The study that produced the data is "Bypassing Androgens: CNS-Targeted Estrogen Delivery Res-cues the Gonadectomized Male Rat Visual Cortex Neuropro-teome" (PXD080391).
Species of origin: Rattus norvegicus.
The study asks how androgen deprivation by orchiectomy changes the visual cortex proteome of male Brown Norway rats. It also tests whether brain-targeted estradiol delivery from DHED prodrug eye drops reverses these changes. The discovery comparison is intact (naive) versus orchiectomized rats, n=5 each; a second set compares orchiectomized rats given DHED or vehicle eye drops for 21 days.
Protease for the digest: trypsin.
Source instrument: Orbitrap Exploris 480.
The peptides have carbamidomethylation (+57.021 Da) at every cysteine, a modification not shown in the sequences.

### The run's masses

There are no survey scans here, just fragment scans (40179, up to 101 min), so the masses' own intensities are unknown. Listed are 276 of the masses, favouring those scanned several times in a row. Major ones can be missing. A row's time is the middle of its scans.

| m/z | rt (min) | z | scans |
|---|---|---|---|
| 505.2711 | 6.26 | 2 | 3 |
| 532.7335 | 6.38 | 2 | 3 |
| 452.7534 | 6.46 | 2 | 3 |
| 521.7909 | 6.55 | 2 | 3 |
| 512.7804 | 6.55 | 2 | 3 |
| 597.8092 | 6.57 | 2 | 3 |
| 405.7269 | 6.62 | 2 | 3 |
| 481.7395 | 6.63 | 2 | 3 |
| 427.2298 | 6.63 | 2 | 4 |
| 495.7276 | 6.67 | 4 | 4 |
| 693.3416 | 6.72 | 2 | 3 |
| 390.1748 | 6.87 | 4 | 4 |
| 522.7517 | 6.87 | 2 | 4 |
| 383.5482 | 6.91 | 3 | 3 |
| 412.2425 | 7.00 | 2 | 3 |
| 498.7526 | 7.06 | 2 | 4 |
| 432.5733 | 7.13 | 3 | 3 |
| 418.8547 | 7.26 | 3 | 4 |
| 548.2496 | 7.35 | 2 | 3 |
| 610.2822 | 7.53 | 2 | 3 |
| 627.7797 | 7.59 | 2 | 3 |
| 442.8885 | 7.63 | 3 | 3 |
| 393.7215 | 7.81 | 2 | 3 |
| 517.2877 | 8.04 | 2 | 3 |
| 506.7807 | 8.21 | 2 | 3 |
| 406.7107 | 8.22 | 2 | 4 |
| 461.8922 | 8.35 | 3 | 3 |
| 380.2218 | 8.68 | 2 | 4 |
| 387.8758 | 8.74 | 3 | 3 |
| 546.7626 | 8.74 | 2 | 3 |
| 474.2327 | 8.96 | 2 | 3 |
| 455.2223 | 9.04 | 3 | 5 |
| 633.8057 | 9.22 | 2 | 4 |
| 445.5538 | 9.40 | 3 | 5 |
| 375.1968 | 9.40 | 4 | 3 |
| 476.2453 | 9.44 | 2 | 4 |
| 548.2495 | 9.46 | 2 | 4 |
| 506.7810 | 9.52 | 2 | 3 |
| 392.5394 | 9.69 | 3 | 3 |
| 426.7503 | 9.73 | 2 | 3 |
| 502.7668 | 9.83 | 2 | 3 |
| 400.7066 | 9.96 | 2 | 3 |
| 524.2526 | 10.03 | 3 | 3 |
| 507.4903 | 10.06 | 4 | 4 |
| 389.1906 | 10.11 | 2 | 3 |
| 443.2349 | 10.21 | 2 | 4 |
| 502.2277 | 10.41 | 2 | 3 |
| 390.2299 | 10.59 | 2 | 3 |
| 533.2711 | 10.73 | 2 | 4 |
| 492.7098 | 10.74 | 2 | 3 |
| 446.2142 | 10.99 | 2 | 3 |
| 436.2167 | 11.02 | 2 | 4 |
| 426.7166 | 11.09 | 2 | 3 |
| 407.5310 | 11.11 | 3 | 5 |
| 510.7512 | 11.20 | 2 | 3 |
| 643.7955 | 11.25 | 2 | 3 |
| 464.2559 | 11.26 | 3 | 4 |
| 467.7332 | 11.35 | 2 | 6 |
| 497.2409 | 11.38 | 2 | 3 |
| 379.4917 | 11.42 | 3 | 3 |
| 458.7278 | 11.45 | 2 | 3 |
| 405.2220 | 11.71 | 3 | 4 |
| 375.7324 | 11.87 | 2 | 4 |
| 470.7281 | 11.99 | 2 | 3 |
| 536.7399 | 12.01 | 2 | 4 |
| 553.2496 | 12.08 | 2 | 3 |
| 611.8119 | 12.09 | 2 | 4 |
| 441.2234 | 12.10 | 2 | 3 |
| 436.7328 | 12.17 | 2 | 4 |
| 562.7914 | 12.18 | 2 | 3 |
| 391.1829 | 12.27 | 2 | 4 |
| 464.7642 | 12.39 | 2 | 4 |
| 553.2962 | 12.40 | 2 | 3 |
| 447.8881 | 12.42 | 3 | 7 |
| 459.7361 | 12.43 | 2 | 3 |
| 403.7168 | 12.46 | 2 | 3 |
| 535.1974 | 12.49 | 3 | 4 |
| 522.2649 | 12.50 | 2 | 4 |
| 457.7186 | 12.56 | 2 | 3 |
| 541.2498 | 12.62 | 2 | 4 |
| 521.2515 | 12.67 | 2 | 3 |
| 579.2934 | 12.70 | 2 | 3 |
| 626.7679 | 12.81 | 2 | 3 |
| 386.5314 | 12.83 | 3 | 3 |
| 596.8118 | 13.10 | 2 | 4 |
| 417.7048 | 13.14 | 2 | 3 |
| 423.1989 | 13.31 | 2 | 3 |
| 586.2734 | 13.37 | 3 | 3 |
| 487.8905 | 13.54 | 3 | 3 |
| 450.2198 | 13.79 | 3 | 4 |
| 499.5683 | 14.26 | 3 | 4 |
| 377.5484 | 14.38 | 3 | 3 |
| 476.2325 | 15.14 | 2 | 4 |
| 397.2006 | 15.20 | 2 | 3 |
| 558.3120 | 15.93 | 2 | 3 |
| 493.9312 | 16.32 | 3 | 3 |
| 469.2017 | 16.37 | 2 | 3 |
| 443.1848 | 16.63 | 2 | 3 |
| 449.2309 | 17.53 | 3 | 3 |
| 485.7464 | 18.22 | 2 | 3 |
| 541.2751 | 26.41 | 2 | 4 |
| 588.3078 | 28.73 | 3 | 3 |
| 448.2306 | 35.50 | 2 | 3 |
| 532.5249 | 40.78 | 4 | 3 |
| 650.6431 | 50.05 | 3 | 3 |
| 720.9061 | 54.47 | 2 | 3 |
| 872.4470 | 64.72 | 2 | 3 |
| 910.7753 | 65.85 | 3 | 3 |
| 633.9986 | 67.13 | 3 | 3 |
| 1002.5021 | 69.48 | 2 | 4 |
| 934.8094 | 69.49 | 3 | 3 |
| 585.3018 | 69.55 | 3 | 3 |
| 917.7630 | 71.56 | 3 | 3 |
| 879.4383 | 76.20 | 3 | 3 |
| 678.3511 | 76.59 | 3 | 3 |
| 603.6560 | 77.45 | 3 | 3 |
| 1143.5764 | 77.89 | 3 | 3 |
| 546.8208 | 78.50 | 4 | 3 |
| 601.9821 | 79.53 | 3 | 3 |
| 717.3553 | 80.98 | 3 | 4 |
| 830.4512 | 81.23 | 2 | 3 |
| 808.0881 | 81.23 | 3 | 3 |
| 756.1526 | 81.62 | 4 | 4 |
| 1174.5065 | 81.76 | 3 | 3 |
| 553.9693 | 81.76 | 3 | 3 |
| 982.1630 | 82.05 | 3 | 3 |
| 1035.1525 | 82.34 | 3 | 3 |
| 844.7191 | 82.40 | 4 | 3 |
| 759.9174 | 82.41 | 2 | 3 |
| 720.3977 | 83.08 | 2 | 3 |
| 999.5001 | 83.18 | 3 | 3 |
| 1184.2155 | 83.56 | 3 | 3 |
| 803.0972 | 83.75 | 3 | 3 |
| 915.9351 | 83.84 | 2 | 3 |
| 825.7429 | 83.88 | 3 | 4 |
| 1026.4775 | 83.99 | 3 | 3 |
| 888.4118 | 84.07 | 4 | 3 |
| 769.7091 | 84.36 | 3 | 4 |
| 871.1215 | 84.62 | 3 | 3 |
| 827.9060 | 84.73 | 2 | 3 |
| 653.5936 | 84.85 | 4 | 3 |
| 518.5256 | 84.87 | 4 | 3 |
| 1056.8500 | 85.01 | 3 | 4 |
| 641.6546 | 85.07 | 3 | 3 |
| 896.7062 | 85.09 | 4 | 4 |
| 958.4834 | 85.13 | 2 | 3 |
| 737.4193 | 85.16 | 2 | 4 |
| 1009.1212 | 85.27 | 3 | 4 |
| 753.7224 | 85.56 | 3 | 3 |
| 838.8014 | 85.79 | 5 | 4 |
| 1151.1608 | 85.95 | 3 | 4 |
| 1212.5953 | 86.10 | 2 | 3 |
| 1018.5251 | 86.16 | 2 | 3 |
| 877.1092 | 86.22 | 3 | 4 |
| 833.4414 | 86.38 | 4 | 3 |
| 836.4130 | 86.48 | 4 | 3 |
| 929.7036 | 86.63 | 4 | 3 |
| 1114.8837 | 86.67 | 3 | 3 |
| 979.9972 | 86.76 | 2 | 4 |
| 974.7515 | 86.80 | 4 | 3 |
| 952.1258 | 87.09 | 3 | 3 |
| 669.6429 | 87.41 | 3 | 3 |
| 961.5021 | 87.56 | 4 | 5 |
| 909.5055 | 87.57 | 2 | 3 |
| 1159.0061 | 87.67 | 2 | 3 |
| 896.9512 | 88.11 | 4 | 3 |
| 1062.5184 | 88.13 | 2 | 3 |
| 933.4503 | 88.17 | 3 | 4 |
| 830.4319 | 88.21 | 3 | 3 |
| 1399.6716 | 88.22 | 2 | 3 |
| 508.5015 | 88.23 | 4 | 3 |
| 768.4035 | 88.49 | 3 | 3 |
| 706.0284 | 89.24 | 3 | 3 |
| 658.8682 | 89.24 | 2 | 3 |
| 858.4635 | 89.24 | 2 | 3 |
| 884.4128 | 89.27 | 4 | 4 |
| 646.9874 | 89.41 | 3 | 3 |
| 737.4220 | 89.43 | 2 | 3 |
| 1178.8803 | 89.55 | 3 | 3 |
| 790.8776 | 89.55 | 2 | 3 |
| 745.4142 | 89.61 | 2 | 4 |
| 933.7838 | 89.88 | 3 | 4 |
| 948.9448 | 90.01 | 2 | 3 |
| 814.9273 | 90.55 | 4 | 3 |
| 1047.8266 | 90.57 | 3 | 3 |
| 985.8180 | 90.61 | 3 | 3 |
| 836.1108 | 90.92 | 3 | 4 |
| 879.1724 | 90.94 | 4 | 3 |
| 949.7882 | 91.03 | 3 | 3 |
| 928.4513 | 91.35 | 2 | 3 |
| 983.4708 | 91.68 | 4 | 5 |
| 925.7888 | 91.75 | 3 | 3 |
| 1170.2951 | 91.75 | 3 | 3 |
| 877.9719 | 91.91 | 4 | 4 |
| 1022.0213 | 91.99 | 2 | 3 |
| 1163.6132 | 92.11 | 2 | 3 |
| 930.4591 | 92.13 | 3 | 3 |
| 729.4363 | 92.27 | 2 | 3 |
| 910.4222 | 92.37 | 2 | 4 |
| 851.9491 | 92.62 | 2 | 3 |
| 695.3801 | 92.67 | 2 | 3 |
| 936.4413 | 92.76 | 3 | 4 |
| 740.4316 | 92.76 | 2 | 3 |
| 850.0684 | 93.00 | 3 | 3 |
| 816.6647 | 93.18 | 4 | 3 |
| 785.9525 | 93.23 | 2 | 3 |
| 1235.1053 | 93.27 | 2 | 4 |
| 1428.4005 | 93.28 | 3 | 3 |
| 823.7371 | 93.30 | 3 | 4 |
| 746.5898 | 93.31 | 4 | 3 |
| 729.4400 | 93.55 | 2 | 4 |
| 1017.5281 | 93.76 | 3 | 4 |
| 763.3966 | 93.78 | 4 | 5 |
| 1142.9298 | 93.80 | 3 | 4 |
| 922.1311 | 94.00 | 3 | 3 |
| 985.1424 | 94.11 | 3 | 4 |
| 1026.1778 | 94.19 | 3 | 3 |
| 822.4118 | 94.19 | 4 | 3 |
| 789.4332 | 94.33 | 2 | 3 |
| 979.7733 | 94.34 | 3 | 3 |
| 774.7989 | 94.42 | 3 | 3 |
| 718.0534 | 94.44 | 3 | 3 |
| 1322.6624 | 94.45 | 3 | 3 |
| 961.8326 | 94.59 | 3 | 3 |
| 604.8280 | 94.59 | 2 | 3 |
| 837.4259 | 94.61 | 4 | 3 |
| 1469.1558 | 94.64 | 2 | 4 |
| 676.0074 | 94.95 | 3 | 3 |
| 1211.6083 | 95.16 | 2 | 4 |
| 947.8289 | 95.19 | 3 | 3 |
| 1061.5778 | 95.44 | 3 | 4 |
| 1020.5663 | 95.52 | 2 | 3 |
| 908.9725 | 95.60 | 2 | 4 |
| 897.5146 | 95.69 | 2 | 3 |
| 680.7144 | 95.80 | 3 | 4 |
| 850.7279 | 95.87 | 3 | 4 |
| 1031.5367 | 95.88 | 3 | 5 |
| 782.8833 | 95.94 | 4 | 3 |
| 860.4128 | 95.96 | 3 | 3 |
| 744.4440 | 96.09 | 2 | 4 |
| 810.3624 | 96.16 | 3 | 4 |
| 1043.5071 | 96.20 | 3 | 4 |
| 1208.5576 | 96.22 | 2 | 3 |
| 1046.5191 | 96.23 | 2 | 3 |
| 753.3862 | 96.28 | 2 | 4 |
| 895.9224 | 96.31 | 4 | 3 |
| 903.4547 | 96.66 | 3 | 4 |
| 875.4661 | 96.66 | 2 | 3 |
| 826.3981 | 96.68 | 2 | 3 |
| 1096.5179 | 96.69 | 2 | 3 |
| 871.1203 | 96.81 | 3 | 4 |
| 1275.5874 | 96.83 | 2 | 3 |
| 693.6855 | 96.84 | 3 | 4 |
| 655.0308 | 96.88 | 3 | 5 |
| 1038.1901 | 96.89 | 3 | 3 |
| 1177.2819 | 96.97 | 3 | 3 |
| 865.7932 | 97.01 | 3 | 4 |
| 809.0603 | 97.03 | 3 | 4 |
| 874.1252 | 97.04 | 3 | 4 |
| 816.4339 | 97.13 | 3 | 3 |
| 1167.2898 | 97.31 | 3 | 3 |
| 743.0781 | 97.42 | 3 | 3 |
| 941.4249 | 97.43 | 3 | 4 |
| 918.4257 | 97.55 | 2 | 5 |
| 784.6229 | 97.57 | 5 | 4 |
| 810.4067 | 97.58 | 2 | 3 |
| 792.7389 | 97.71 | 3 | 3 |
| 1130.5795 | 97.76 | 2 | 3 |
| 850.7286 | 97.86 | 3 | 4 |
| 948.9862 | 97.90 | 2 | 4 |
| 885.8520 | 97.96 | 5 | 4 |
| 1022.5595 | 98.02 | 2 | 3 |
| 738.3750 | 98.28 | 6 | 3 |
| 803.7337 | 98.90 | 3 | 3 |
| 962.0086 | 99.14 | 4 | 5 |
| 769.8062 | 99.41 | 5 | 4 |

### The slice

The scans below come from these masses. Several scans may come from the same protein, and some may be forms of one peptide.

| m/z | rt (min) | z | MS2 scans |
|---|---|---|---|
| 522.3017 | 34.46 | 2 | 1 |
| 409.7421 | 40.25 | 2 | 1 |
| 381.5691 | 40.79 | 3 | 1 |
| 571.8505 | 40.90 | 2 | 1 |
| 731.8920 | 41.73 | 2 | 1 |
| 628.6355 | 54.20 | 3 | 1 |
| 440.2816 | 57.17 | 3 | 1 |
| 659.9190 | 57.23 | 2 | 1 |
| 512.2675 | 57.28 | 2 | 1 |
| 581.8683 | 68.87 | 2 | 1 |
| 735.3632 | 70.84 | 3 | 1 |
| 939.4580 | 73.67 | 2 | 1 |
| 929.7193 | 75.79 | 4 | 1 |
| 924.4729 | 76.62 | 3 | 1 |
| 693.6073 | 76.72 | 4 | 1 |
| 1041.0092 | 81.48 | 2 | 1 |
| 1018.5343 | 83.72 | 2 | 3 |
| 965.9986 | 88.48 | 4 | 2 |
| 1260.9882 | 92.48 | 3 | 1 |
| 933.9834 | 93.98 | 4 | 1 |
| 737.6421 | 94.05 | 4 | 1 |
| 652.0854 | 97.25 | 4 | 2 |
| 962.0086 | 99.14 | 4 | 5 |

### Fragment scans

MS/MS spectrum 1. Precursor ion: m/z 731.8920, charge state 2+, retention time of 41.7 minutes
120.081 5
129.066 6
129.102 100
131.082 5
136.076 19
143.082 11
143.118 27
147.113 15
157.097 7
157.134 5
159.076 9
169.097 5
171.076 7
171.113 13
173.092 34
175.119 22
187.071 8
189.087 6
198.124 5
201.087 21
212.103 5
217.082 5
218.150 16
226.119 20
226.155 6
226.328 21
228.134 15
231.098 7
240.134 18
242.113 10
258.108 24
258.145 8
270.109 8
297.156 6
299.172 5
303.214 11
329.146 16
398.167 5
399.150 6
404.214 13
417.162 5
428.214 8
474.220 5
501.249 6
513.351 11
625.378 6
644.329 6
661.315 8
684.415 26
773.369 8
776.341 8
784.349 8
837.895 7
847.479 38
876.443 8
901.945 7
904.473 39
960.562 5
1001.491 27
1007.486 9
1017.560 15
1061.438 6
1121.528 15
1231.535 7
Explained peaks:
- y1-H2O, 129.102
- y9, 904.473
- b4-H2O, 329.146
- y2, 218.150
- y10, 1017.560
- y1, 147.113
- y8²⁺, 404.214
- b3-H2O, 242.113
- b5-H2O, 428.214
- b2-H2O, 171.076
- b2, 189.087
Best hit: STASVLPTNTVSSAK (prob. 90%)
Protein: Myocardin related transcription factor B (Mrtfb, A0A8I6GJE3)
Probable co-eluting peptide: AVSEKEVDSGNDIYGNPIKR/3 at m/z 731.04, with b2 171.113, y1 175.119, b3 258.145, y2 303.214, y4 513.351, b6 644.329, y6 684.415, y7 847.479, y8 960.562

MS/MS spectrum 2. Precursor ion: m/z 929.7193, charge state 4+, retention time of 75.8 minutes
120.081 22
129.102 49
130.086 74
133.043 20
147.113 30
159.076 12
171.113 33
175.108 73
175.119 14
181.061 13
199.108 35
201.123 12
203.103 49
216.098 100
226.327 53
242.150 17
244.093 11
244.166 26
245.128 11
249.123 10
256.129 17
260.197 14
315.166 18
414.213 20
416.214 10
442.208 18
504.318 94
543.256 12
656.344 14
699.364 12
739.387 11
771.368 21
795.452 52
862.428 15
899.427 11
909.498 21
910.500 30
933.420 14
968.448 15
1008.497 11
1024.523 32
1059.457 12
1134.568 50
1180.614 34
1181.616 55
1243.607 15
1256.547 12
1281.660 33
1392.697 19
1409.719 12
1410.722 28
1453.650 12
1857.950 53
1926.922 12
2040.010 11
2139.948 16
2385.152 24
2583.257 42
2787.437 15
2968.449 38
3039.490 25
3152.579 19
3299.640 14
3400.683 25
Explained peaks:
- b2, 216.098
- y25, 2968.449
- y26, 3039.490
- y29, 3400.683
- F immonium, 120.081
- C(cam) immonium, 133.043
- y27, 3152.579
- b3, 315.166
- y7, 933.420
- y28, 3299.640
- y1, 175.119
- y10, 1256.547
- b4, 416.214
Best hit: SQVTFLAPVTRPDKVICVGLNYADHCQEQNVR isolated at M+1 (prob. 90%)
Protein: Oxaloacetate tautomerase Fahd2a, mitochondrial (Fahd2a, B2RYW9)

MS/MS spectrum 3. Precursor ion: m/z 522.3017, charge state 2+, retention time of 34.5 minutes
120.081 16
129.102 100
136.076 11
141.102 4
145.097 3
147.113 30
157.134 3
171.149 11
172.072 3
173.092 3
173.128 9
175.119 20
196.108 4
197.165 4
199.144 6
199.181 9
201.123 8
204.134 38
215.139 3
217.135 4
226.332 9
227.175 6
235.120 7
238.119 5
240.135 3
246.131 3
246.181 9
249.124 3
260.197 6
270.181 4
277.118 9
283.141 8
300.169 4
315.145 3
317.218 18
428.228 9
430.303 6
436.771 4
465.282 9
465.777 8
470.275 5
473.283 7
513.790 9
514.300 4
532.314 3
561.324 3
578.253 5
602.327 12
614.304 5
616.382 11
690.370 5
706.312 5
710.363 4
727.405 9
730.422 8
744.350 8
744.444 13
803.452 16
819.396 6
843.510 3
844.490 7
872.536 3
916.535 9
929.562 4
Explained peaks:
- y1-H2O, 129.102
- y2, 204.134
- y1, 147.113
- y3, 317.218
- y6, 744.444
- y5, 616.382
- b4, 428.228
- prec-NH3²⁺, 513.790
- y8²⁺, 465.282
- b3-NH3, 283.141
- y4, 430.303
- int WLLG, 470.275
- b5, 614.304
- b6-NH3, 710.363
- b3, 300.169
- y7²⁺, 436.771
- y8, 929.562
- y7, 872.536
- b2, 172.072
Best hit: NGKQWLLGK (prob. 99%)
Protein: Oxaloacetate tautomerase Fahd2a, mitochondrial (Fahd2a, B2RYW9)
Probable co-eluting peptide: KLLEATELK/2 at m/z 522.82, with y2 260.197, y5 561.324, y6 690.370, y7 803.452, y8 916.535

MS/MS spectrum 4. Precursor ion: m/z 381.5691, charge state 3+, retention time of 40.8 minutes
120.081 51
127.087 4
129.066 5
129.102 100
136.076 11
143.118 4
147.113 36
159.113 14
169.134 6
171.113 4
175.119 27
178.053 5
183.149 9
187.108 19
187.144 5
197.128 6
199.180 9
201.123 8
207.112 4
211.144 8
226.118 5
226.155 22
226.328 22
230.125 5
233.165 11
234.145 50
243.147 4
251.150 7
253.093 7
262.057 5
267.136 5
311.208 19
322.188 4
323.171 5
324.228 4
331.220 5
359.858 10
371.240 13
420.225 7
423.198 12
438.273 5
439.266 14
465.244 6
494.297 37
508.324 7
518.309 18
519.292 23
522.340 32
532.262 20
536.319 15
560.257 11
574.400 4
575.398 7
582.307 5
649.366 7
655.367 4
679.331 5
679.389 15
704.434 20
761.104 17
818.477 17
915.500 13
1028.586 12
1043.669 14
Explained peaks:
- y1-H2O, 129.102
- F immonium, 120.081
- y2, 234.145
- y4, 494.297
- y1, 147.113
- b5-NH3, 519.292
- y6, 704.434
- b5-H2O, 518.309
- y7, 818.477
- b5, 536.319
- b4, 439.266
- a5, 508.324
- b2, 197.128
- a2, 169.134
- int NPII, 438.273
- int PII, 324.228
Best hit: VPKNPIIFSK (prob. 99%)
Protein: Oxaloacetate tautomerase Fahd2a, mitochondrial (Fahd2a, B2RYW9)

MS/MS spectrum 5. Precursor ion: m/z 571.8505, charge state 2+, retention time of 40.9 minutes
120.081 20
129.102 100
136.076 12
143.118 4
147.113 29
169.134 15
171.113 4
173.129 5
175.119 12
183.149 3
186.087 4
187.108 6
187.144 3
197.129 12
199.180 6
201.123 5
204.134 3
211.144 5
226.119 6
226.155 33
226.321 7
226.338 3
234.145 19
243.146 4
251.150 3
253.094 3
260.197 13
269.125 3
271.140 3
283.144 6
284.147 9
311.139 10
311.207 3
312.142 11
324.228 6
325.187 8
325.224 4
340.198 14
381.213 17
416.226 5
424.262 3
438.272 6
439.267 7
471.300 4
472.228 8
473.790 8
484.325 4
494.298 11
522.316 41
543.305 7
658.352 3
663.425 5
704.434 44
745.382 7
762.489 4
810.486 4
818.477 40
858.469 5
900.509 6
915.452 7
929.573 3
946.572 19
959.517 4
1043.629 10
Same neutral mass as scan 4, in a different charge state and at about the same time. Recurring here: that scan's b2, b4, y1, y2, y4, y6 and y7.
Explained peaks:
- y1-H2O, 129.102
- y6, 704.434
- y9²⁺, 522.316
- y7, 818.477
- int PK, 226.155
- y1, 147.113
- F immonium, 120.081
- y2, 234.145
- y8, 946.572
- y3, 381.213
- a2, 169.134
- int PKN, 340.198
- b2, 197.129
- y4, 494.298
- y9, 1043.629
- int NPI, 325.187
- y8²⁺, 473.790
- b4, 439.267
- int PII, 324.228
- int NPII, 438.272
- int PI, 211.144
- b3, 325.224
- b7, 762.489
- int PIIF, 471.300
- int KN, 243.146
- int PI-CO, 183.149
Best hit: VPKNPIIFSK (prob. 99%)
Protein: Oxaloacetate tautomerase Fahd2a, mitochondrial (Fahd2a, B2RYW9)

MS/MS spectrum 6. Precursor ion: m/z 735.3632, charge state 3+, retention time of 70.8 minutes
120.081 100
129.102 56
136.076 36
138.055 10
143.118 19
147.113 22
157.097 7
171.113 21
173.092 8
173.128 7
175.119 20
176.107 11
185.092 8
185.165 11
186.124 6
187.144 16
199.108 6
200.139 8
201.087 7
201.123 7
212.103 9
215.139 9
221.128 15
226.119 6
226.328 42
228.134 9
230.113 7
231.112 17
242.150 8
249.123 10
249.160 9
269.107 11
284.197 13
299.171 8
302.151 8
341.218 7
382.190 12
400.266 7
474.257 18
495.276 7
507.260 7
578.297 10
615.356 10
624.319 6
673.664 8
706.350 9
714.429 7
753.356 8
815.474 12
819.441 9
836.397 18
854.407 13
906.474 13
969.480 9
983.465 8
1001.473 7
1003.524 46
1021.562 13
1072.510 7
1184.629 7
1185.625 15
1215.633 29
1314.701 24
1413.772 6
Explained peaks:
- F immonium, 120.081
- y1-H2O, 129.102
- y9, 1003.524
- y1, 147.113
- b7-H2O, 836.397
- y8, 906.474
- b7, 854.407
- b3, 382.190
- b2, 269.107
- y5, 578.297
- y6, 706.350
- y7, 819.441
- b8-H2O, 983.465
- b6, 753.356
- b9, 1072.510
- b4, 495.276
- y4, 507.260
- b8, 1001.473
- b5, 624.319
Best hit: MHILEETFAEPSLQATQMK (prob. 99%)
Protein: Myocardin related transcription factor B (Mrtfb, A0A8I6GJE3)

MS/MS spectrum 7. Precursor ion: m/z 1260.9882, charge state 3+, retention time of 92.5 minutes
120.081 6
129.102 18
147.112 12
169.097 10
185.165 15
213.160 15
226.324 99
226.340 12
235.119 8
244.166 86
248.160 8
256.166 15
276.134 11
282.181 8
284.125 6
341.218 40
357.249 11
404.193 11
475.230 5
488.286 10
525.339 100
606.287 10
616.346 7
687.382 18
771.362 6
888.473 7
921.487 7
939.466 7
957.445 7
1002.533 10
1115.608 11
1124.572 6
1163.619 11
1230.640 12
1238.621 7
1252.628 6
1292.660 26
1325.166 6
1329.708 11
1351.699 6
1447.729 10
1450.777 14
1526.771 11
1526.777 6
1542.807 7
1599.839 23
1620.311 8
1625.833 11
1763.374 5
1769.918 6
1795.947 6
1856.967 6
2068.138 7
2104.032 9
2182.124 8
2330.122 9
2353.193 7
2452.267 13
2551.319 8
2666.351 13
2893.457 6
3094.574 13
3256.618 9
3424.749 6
Explained peaks:
- y5, 525.339
- y2, 244.166
- b3, 341.218
- b11, 1292.660
- y16, 1599.839
- y1-H2O, 129.102
- b6, 687.382
- int GVV, 256.166
- a2, 185.165
- b2, 213.160
- b26, 2666.351
- b24, 2452.267
- y30, 3094.574
- y11, 1230.640
- y1, 147.112
- int QF, 276.134
- b10, 1163.619
- int QFQ, 404.193
- y3, 357.249
- y12, 1329.708
- y10, 1115.608
- b14, 1625.833
- b4, 488.286
- int AP, 169.097
- int PHLEE, 606.287
- y9, 1002.533
- b31, 3256.618
- int PAL, 282.181
- int PH, 235.119
- b25, 2551.319
- b31-NH3²⁺, 1620.311
- b20, 2182.124
- b23, 2353.193
- y8, 888.473
- b8, 921.487
- b5, 616.346
- y15, 1542.807
- y19, 1856.967
- F immonium, 120.081
- int DPA, 284.125
- b26-NH3²⁺, 1325.166
- b13, 1526.777
- b28, 2893.457
- b16, 1795.947
- b33, 3424.749
- int QFQA, 475.230
Best hit: LVQFQAPHLEEPHVGLESGIGGGVVDLNTFDPALPK (prob. 99%)
Protein: Oxaloacetate tautomerase Fahd2a, mitochondrial (Fahd2a, B2RYW9)

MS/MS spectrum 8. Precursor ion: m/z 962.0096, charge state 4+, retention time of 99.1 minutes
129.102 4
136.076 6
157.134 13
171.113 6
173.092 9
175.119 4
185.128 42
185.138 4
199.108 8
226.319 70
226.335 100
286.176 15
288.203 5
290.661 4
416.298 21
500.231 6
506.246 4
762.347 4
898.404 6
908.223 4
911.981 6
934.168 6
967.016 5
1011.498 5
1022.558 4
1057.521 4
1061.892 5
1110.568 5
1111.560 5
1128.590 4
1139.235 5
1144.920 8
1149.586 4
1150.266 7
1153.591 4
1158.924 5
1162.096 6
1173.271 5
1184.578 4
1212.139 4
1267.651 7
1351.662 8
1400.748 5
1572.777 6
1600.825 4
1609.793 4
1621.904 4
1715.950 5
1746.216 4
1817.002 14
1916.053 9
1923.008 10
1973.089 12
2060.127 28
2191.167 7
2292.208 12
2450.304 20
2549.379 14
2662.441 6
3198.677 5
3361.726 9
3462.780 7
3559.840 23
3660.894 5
Explained peaks:
- b2, 185.128
- y19, 2060.127
- y33, 3559.840
- y3, 416.298
- y23, 2450.304
- b3, 286.176
- y24, 2549.379
- y16, 1817.002
- a2, 157.134
- y21, 2292.208
- y18, 1973.089
- prec²⁺, 1923.008
- int AT, 173.092
- y17, 1916.053
- y31, 3361.726
- int TP, 199.108
- y20, 2191.167
- y32, 3462.780
- int TP-CO, 171.113
- y25, 2662.441
- Y immonium, 136.076
- y30, 3198.677
- y15, 1715.950
- y34, 3660.894
- y1-H2O, 129.102
Best hit: LATPTYGDLNHLVSATMSGVTTSLRFPGQLNADLRK (prob. 90%)
Protein: Tubulin beta-3 chain (Tubb3, Q4QRB4)

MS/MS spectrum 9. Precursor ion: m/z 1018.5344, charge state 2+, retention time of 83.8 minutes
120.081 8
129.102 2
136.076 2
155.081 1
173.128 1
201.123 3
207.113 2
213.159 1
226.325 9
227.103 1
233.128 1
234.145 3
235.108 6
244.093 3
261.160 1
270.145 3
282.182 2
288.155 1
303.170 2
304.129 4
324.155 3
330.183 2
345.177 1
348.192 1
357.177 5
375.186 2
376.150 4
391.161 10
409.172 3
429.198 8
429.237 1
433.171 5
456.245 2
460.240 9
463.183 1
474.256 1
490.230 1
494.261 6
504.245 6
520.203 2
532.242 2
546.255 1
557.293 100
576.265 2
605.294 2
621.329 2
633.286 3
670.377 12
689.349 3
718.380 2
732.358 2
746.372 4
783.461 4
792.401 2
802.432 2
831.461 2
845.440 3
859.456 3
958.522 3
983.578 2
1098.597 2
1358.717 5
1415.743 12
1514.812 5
Explained peaks:
- y5, 557.293
- y6, 670.377
- y13, 1415.743
- b4-H2O, 391.161
- y4, 460.240
- F immonium, 120.081
- b2, 235.108
- b5-H2O, 504.245
- int GPYD, 433.171
- y14, 1514.812
- y12, 1358.717
- int PYD, 376.150
- y7, 783.461
- b3-H2O, 304.129
- y2, 234.145
- int PPE, 324.155
- int SSI-H2O, 270.145
- int PYDSII, 689.349
- b4, 409.172
- int SI, 201.123
- int PYDSI, 576.265
- a2, 207.113
- y9, 983.578
- Y immonium, 136.076
- y1-H2O, 129.102
- int SSSI, 375.186
- y10, 1098.597
- b6, 621.329
- int PYDS, 463.183
- int SSI, 288.155
- int DSII, 429.237
- int IV, 213.159
- int PE, 227.103
- int GP, 155.081
- y3-H2O, 345.177
- int SI-CO, 173.128
Best hit: FSSSIVGPYDSIILPPESK (prob. 99%)
Protein: Oxaloacetate tautomerase Fahd2a, mitochondrial (Fahd2a, B2RYW9)

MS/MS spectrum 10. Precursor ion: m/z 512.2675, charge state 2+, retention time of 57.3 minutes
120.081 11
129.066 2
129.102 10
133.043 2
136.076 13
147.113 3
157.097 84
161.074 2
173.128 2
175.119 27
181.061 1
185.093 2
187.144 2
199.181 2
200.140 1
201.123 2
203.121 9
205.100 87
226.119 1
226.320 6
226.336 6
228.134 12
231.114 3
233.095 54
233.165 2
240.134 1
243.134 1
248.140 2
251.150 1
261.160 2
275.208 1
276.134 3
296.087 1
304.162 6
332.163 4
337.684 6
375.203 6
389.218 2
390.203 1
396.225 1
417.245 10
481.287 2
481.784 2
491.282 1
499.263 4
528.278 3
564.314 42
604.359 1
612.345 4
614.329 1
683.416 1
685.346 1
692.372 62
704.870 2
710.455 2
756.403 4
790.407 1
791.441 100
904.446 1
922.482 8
Explained peaks:
- y6, 791.441
- a2, 205.100
- y5, 692.372
- b2, 233.095
- y4, 564.314
- y1, 175.119
- int VQ, 228.134
- F immonium, 120.081
- y3, 417.245
- int MV-CO, 203.121
- y7, 922.482
- y5-H2O²⁺, 337.684
- int VQF, 375.203
- y2, 304.162
- b3, 332.163
- int QF, 276.134
- int MV, 231.114
- int QFL, 389.218
- int FL, 261.160
- int FL-CO, 233.165
- int QF-CO, 248.140
- int FLE, 390.203
- y6²⁺, 396.225
- int LE, 243.134
- int VQ-CO, 200.140
Best hit: TMVQFLER (prob. 99%)
Protein: Oxaloacetate tautomerase Fahd2a, mitochondrial (Fahd2a, B2RYW9)

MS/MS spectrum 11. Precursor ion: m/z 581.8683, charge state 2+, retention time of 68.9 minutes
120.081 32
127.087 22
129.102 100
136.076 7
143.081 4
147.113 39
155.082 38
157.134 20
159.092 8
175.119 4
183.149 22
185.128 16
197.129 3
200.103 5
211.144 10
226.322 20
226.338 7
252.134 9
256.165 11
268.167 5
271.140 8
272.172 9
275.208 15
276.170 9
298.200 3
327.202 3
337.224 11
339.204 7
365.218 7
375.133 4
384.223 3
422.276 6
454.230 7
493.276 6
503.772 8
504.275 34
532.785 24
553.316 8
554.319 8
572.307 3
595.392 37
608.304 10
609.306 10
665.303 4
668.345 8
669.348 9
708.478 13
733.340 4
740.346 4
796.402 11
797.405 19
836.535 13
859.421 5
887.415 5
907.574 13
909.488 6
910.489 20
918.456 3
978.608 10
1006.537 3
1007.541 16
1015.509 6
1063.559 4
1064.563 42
Explained peaks:
- y5, 595.392
- a2, 157.134
- b2, 185.128
- y8, 907.574
- y6, 708.478
- y7, 836.535
- b3, 256.165
- y9, 978.608
- y2, 272.172
- y1, 175.119
- y5²⁺, 298.200
- b4, 327.202
Best hit: ALAAQLPLIPR (prob. 99%)
Protein: Oxaloacetate tautomerase Fahd2a, mitochondrial (Fahd2a, B2RYW9)

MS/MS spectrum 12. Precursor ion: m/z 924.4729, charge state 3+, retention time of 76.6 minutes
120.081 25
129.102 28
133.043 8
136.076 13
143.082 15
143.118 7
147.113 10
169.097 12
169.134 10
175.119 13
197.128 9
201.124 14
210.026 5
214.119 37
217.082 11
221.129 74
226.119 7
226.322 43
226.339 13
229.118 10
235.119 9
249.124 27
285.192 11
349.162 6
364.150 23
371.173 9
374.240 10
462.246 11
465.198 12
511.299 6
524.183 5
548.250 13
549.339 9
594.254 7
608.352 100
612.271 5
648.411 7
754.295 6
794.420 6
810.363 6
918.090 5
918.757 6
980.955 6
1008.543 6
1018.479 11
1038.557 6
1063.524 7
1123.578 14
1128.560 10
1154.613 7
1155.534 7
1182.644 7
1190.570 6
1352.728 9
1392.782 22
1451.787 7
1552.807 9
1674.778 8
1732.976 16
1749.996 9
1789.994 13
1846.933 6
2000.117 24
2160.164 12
Explained peaks:
- y5, 608.352
- a2, 221.129
- y1-H2O, 129.102
- b2, 249.124
- F immonium, 120.081
- y19, 2000.117
- b3, 364.150
- y16, 1732.976
- y10, 1123.578
- int VT, 201.124
- y17, 1789.994
- b4, 465.198
- y20, 2160.164
- int PA, 169.097
- int DT, 217.082
- int PHNL, 462.246
- y3, 374.240
- y1, 147.113
- y12, 1352.728
- int PH, 235.119
- int PLGPAL, 549.339
- int CPL, 371.173
- C(cam) immonium, 133.043
- b5-H2O, 594.254
- y13, 1451.787
- int GPA, 226.119
- b6-H2O, 754.295
- y4, 511.299
- y7, 794.420
- int PHN, 349.162
- y9, 1008.543
- int DTFC, 524.183
- b5, 612.271
Best hit: TFDTFCPLGPALVTKDTIADPHNLK (prob. 99%)
Protein: Oxaloacetate tautomerase Fahd2a, mitochondrial (Fahd2a, B2RYW9)

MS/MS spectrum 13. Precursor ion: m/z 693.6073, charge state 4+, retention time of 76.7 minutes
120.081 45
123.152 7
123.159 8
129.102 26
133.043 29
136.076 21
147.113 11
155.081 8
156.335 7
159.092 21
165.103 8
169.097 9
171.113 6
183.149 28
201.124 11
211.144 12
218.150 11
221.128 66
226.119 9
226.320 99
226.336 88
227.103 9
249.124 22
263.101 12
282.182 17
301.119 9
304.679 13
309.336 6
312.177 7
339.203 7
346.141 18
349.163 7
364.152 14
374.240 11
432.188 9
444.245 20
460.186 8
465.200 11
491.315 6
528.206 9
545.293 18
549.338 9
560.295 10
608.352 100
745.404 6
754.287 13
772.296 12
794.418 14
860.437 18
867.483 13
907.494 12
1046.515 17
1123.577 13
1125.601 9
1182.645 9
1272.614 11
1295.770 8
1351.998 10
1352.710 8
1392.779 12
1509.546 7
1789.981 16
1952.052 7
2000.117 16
Same neutral mass as scan 12, in a different charge state and at about the same time. Recurring here: scan 12's y1, y3, y5, y7, y10, y12, y17 and y19.
Explained peaks:
- y5, 608.352
- a2, 221.128
- F immonium, 120.081
- C(cam) immonium, 133.043
- y1-H2O, 129.102
- b2, 249.124
- int VTKD, 444.245
- b3-H2O, 346.141
- int PAL, 282.182
- y17, 1789.981
- y19, 2000.117
- b3, 364.152
- y7, 794.418
- y5²⁺, 304.679
- b6-H2O, 754.287
- y10, 1123.577
- b6, 772.296
- y8, 907.494
- b4, 465.200
- y1, 147.113
- y3, 374.240
- int PLGPAL, 549.338
- int GPA, 226.119
- y12, 1352.710
- int LGPA, 339.203
- int PHN, 349.163
Best hit: TFDTFCPLGPALVTKDTIADPHNLK (prob. 99%)
Protein: Oxaloacetate tautomerase Fahd2a, mitochondrial (Fahd2a, B2RYW9)

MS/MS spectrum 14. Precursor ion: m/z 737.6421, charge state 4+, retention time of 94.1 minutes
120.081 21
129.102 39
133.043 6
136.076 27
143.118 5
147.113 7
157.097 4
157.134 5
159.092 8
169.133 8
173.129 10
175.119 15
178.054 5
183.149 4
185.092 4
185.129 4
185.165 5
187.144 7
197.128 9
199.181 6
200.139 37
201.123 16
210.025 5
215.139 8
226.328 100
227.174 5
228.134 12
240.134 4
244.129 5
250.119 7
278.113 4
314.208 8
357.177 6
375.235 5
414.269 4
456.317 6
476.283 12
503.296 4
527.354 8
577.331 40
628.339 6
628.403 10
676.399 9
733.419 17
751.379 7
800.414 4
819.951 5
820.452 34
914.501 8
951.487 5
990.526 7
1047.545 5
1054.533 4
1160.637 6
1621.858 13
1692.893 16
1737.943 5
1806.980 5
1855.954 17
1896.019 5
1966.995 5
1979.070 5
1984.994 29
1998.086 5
Explained peaks:
- y5, 577.331
- y8, 820.452
- Y immonium, 136.076
- y7, 733.419
- y1, 175.119
- b15-NH3, 1621.858
- y4, 476.283
- b6, 628.403
- b2-H2O, 197.128
- y6, 676.399
- b2, 215.139
- b5, 527.354
- a2, 187.144
- b19-NH3²⁺, 990.526
- b4, 456.317
- b19-H2O, 1979.070
- int SGV, 244.129
- y3, 375.235
- b18, 1896.019
- b15²⁺, 819.951
- b16, 1737.943
- y9, 951.487
- b17-H2O, 1806.980
- int KLAT, 414.269
Best hit: TLKLATPTYGDLNHLVSATMSGVTTSLR (prob. 99%)
Protein: Tubulin beta-3 chain (Tubb3, Q4QRB4)

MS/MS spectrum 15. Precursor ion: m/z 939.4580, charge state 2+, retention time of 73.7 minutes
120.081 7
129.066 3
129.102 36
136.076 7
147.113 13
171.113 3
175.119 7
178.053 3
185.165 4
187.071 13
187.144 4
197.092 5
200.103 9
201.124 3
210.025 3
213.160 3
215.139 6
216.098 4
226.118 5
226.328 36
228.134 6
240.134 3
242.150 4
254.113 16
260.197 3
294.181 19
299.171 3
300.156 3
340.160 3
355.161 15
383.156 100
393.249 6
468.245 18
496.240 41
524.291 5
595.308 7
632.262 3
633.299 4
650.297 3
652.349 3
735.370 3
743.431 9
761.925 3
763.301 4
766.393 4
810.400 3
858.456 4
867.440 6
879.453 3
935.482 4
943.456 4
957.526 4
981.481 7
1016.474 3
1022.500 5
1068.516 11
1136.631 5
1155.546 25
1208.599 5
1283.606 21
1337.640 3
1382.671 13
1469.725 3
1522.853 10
Explained peaks:
- b4, 383.156
- b5, 496.240
- y1-H2O, 129.102
- y10, 1155.546
- y11, 1283.606
- y2, 294.181
- a5, 468.245
- b3, 254.113
- a4, 355.161
- int GE, 187.071
- y1, 147.113
- y12, 1382.671
- y9, 1068.516
- b6, 595.308
- y8, 981.481
- F immonium, 120.081
- y3, 393.249
- int VQ, 228.134
- y7, 867.440
- a3, 226.118
- y4, 524.291
- b2, 197.092
- int IV-CO, 185.165
- y6, 766.393
- int QS, 216.098
- y11-H2O²⁺, 633.299
- int GEI, 300.156
- int IV, 213.160
- y5, 652.349
- b8, 810.400
Best hit: VN(-nh3)GEIVQSSNTNQMVFK (prob. 75%)
Protein: Oxaloacetate tautomerase Fahd2a, mitochondrial (Fahd2a, B2RYW9), if the peptide is right

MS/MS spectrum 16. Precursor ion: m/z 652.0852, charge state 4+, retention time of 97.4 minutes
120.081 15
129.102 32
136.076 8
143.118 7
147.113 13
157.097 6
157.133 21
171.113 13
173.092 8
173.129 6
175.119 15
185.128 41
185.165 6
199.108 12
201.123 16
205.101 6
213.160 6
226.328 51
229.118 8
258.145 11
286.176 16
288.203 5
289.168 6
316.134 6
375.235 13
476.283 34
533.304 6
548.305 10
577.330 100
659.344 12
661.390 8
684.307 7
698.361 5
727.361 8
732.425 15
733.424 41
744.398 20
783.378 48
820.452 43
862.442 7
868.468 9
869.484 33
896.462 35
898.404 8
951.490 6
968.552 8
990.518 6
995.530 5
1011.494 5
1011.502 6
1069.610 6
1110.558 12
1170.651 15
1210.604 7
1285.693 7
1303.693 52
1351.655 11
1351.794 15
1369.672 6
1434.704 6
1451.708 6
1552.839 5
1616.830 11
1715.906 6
Relative to scan 14, this peptide measures about 342.23 Da lighter. Shared peaks include that scan's y1, y3, y4, y5, y7, y8 and y9. Shifted by that mass: that scan's b5 to 185.128 (b2 here), b6 to 286.176 (b3 here).
Explained peaks:
- y5, 577.330
- y8, 820.452
- y7, 733.424
- b2, 185.128
- y4, 476.283
- a2, 157.133
- b3, 286.176
- y1, 175.119
- y3, 375.235
- int VSA, 258.145
- Y immonium, 136.076
- y12, 1210.604
- y9, 951.490
- y5²⁺, 289.168
- y2, 288.203
- b13²⁺, 698.361
Best hit: LATPTYGDLNHLVSATMSGVTTSLR (prob. 90%)
Protein: Tubulin beta-3 chain (Tubb3, Q4QRB4)

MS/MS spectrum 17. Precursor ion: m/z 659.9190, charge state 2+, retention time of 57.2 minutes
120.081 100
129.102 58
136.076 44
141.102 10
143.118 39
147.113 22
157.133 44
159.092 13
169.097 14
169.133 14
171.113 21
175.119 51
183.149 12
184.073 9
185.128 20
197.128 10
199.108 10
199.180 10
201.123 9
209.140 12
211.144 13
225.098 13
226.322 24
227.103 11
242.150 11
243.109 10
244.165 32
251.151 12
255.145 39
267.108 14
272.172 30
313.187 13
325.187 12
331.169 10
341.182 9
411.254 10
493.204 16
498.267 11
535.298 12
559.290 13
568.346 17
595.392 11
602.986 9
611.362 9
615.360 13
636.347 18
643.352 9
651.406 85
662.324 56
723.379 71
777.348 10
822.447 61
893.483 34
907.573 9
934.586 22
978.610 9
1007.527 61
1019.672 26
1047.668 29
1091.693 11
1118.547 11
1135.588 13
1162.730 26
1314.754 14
Against scan 11, the neutral mass is about 156.10 Da heavier. Recurring here: that scan's y1, y2, y5, y8 and y9.
Explained peaks:
- prec-NH3²⁺, 651.406
- y1, 175.119
- y2-NH3, 255.145
- y2, 272.172
- b10, 1047.668
- a10, 1019.672
- y11, 1162.730
- b9, 934.586
- y5, 595.392
- y10, 1091.693
- b8²⁺, 411.254
- y8, 907.573
- b6, 611.362
- y9, 978.610
Best hit: RALAAQLPLIPR (prob. 99%)
Protein: Oxaloacetate tautomerase Fahd2a, mitochondrial (Fahd2a, B2RYW9)
Probable co-eluting peptide: ALQNAVSTFVNR/2 at m/z 660.36, with b2 185.128, b3 313.187, b5 498.267, y4 535.298, y5 636.347, y6 723.379, y7 822.447, y8 893.483, y9 1007.527, y10 1135.588

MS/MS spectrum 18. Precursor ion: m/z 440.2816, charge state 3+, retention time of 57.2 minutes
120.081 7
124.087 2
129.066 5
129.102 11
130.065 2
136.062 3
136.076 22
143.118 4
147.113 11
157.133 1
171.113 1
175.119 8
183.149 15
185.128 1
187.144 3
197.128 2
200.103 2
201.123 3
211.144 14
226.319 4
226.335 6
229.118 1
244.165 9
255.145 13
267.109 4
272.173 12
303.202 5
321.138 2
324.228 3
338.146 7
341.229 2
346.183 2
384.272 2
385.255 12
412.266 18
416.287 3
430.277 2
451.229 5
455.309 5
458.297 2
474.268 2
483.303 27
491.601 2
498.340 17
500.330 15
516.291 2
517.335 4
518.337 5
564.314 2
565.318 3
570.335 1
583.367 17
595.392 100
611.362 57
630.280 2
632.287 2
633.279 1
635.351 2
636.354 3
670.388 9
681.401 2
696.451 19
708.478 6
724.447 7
The same neutral mass as scan 17, in a different charge state and at about the same time. Shared peaks include scan 17's b6, y1, y2 and y5.
Explained peaks:
- y5, 595.392
- b6, 611.362
- b5, 483.303
- a7, 696.451
- b4, 412.266
- y4, 498.340
- a6, 583.367
- int LP-CO, 183.149
- int LP, 211.144
- y2-NH3, 255.145
- y2, 272.173
- y3, 385.255
- y1, 175.119
- b7, 724.447
- y6, 708.478
- a5, 455.309
- int LPL, 324.228
- int AQ, 200.103
- a4, 384.272
- b3, 341.229
- int AL, 185.128
- int AL-CO, 157.133
Best hit: RALAAQLPLIPR (prob. 99%)
Protein: Oxaloacetate tautomerase Fahd2a, mitochondrial (Fahd2a, B2RYW9)
Probable co-eluting peptide: EHALLAYTLGVK/3 at m/z 438.92, with y1 147.113, b2 267.109, y3 303.202, b3 338.146, y4 416.287, b4 451.229, y5 517.335, b5 564.314, b6 635.351

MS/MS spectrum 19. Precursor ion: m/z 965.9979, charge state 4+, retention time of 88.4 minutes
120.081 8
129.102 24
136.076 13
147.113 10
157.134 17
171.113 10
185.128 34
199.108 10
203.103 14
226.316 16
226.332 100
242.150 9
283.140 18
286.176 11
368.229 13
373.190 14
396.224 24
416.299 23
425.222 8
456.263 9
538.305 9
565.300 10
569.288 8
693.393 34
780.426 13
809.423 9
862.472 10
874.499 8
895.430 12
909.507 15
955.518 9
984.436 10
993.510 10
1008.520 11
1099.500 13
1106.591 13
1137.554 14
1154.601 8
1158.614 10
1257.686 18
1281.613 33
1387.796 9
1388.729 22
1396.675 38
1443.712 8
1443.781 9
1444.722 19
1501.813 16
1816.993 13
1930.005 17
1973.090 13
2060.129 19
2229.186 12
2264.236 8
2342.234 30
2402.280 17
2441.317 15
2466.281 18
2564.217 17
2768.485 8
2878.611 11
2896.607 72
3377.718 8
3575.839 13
Compared with scan 8, the neutral mass is about 15.95 Da heavier. Shared peaks include that scan's b2, b3, y3, y16, y18 and y19. Shifted by that mass: scan 8's y23 to 2466.281, y31 to 3377.718, y33 to 3575.839.
Explained peaks:
- b2, 185.128
- y1-H2O, 129.102
- y3, 416.299
- y19, 2060.129
- y23, 2466.281
- a2, 157.134
- y23-CH4SO, 2402.280
- y33, 3575.839
- y18, 1973.090
- y16, 1816.993
- Y immonium, 136.076
- b3, 286.176
- y1, 147.113
- y31, 3377.718
- y21²⁺, 1154.601
- F immonium, 120.081
- b28-H2O²⁺, 1443.712
Best hit: LATPTYGDLNHLVSATM(ox)SGVTTSLRFPGQLNADLRK (prob. 90%)
Protein: Tubulin beta-3 chain (Tubb3, Q4QRB4)

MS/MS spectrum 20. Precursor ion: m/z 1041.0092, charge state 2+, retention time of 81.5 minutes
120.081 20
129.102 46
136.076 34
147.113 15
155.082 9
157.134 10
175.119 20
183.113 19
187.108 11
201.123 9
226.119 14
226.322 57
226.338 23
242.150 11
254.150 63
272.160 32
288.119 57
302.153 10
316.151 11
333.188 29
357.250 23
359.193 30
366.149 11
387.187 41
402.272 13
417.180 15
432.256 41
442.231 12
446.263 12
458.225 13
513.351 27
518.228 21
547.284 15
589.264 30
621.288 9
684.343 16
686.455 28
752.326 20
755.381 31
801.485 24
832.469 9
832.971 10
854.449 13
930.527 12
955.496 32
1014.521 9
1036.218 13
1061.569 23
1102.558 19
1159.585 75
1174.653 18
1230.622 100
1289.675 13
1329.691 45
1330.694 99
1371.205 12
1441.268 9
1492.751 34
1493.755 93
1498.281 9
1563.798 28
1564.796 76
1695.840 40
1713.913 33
Explained peaks:
- y12, 1230.622
- y11, 1159.585
- int TVA-H2O, 254.150
- b3, 288.119
- y13, 1329.691
- y4, 432.256
- b4, 387.187
- Y immonium, 136.076
- y14, 1492.751
- int TVA, 272.160
- y9, 955.496
- y7, 755.381
- a4, 359.193
- b6, 589.264
- y3, 333.188
- y15, 1563.798
- b5, 518.228
- y1, 175.119
- b7, 752.326
- F immonium, 120.081
- int TV-H2O, 183.113
- y10, 1102.558
- y6, 684.343
- y5, 547.284
- int DVMA, 417.180
- y8, 854.449
- int MAY, 366.149
- int VS, 187.108
- int TDV, 316.151
- int VMA, 302.153
- b2-H2O, 155.082
- int TV, 201.123
Best hit: ATDVMAYVAGFTVAHDVSAR (prob. 99%)
Protein: Oxaloacetate tautomerase Fahd2a, mitochondrial (Fahd2a, B2RYW9)

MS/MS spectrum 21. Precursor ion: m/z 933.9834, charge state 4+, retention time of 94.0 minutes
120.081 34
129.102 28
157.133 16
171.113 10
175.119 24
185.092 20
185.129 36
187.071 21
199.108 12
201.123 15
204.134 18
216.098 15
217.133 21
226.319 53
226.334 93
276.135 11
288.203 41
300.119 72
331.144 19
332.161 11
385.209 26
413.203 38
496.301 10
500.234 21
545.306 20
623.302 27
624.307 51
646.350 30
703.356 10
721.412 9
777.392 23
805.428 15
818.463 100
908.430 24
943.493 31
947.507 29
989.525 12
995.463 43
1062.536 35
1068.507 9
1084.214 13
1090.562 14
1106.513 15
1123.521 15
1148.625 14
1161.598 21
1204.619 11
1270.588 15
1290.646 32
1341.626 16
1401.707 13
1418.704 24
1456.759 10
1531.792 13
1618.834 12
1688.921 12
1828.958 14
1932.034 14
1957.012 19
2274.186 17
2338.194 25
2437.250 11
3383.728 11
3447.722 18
Compared with scan 19, this peptide measures about 128.06 Da lighter. The peaks in common include that scan's b2. Moved by the same mass, divided by the ion's charge: scan 19's y16 to 1688.921 (y15 here), y19 to 1932.034 (y18 here), y21²⁺ to 1090.562 (y20²⁺ here), y23 to 2338.194 (y22 here), y33 to 3447.722 (y32 here).
Explained peaks:
- y2, 288.203
- b2, 185.129
- F immonium, 120.081
- y22, 2338.194
- y1, 175.119
- y32, 3447.722
- y22-CH4SO, 2274.186
- a2, 157.133
- y20²⁺, 1090.562
- y18, 1932.034
- y15, 1688.921
- y32-CH4SO, 3383.728
- y23, 2437.250
Best hit: LATPTYGDLNHLVSATM(ox)SGVTTSLRFPGQLNADLR (prob. 90%)
Protein: Tubulin beta-3 chain (Tubb3, Q4QRB4)

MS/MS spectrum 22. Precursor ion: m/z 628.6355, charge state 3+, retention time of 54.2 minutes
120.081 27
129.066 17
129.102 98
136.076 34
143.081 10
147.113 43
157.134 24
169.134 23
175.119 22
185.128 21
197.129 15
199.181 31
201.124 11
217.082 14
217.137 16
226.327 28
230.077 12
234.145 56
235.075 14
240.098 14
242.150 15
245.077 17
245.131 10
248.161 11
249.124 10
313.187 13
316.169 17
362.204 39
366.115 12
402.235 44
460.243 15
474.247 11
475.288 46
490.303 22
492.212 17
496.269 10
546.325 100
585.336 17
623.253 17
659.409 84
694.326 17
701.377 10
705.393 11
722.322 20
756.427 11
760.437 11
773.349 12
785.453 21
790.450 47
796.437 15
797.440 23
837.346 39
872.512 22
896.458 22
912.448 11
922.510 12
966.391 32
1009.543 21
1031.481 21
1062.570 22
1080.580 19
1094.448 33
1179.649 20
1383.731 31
Explained peaks:
- y5, 546.325
- y1-H2O, 129.102
- y6, 659.409
- y2, 234.145
- y7, 790.450
- y4, 475.288
- y1, 147.113
- y3, 362.204
- b7, 837.346
- b9, 1094.448
- b8, 966.391
- b6, 722.322
- a6, 694.326
- b5, 623.253
- int MLA, 316.169
- b2, 235.075
- int AIQ, 313.187
- b7-CH4SO, 773.349
- b3, 366.115
Best hit: M(ox)SMKEVDEQMLAIQSK (prob. 90%); or MSM(ox)KEVDEQMLAIQSK (prob. 5%)
Protein: Tubulin beta-3 chain (Tubb3, Q4QRB4)

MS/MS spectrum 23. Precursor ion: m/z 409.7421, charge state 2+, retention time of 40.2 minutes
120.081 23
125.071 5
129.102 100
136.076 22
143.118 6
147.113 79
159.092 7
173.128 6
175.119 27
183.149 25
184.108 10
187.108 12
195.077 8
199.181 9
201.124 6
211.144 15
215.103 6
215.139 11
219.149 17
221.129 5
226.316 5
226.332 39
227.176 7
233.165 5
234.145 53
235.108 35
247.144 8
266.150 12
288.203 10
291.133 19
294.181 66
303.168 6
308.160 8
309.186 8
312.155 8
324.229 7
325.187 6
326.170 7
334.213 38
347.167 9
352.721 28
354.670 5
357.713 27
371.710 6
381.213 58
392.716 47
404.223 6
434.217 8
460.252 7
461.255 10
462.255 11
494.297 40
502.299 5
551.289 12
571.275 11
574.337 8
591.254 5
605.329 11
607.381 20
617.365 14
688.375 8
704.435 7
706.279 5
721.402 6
Against scan 4, the neutral mass is about 324.22 Da lighter. Recurring here: that scan's y1, y2, y4 and y6.
Explained peaks:
- y1-H2O, 129.102
- y1, 147.113
- y3, 381.213
- y2, 234.145
- y4, 494.297
- y6²⁺, 352.721
- F immonium, 120.081
- y5, 607.381
- a2, 184.108
- b3-NH3, 308.160
- b2-NH3, 195.077
- y6, 704.435
- int PII, 324.229
- b3, 325.187
Best hit: NPIIFSK (prob. 99%)
Protein: Oxaloacetate tautomerase Fahd2a, mitochondrial (Fahd2a, B2RYW9)

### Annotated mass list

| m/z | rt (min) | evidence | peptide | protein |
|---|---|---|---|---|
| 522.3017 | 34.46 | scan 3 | NGKQWLLGK | Fahd2a |
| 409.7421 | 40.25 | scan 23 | NPIIFSK | Fahd2a |
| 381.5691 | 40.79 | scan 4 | VPKNPIIFSK | Fahd2a |
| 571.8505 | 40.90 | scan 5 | VPKNPIIFSK | Fahd2a |
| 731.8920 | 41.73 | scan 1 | STASVLPTNTVSSAK | Mrtfb |
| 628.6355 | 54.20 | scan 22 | M(ox)SMKEVDEQMLAIQSK (site uncertain) | Tubb3 |
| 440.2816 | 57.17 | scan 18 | RALAAQLPLIPR | Fahd2a |
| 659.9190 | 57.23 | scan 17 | RALAAQLPLIPR | Fahd2a |
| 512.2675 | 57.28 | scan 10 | TMVQFLER | Fahd2a |
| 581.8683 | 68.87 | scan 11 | ALAAQLPLIPR | Fahd2a |
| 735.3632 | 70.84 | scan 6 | MHILEETFAEPSLQATQMK | Mrtfb |
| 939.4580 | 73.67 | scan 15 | VN(-nh3)GEIVQSSNTNQMVFK (uncertain) | Fahd2a, if the peptide is right |
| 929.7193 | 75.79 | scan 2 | SQVTFLAPVTRPDKVICVGLNYADHCQEQNVR isolated at M+1 | Fahd2a |
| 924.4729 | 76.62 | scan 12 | TFDTFCPLGPALVTKDTIADPHNLK | Fahd2a |
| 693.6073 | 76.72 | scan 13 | TFDTFCPLGPALVTKDTIADPHNLK | Fahd2a |
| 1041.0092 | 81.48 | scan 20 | ATDVMAYVAGFTVAHDVSAR | Fahd2a |
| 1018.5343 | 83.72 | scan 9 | FSSSIVGPYDSIILPPESK | Fahd2a |
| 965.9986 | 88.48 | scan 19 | LATPTYGDLNHLVSATM(ox)SGVTTSLRFPGQLNADLRK | Tubb3 |
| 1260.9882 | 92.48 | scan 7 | LVQFQAPHLEEPHVGLESGIGGGVVDLNTFDPALPK | Fahd2a |
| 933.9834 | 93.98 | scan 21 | LATPTYGDLNHLVSATM(ox)SGVTTSLRFPGQLNADLR | Tubb3 |
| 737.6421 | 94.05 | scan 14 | TLKLATPTYGDLNHLVSATMSGVTTSLR | Tubb3 |
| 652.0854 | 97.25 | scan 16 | LATPTYGDLNHLVSATMSGVTTSLR | Tubb3 |
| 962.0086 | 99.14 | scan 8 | LATPTYGDLNHLVSATMSGVTTSLRFPGQLNADLRK | Tubb3 |

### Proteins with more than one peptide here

- Scans 1 and 6: 2 peptides of Myocardin related transcription factor B (Mrtfb, A0A8I6GJE3). These scans cover residues 147-165 and 288-302 of its 1124 residues.
- Scans 2, 3, 4, 5, 7, 9, 10, 11, 12, 13, 17, 18, 20 and 23: 11 peptides of Oxaloacetate tautomerase Fahd2a, mitochondrial (Fahd2a, B2RYW9). These scans cover residues 29-72, 82-154, 175-194 and 200-233 of its 313 residues. Scan 15 may belong here too.
- Scans 8, 14, 16, 19, 21 and 22: 5 peptides of Tubulin beta-3 chain (Tubb3, Q4QRB4). These scans cover residues 214-252 and 321-336 of its 450 residues.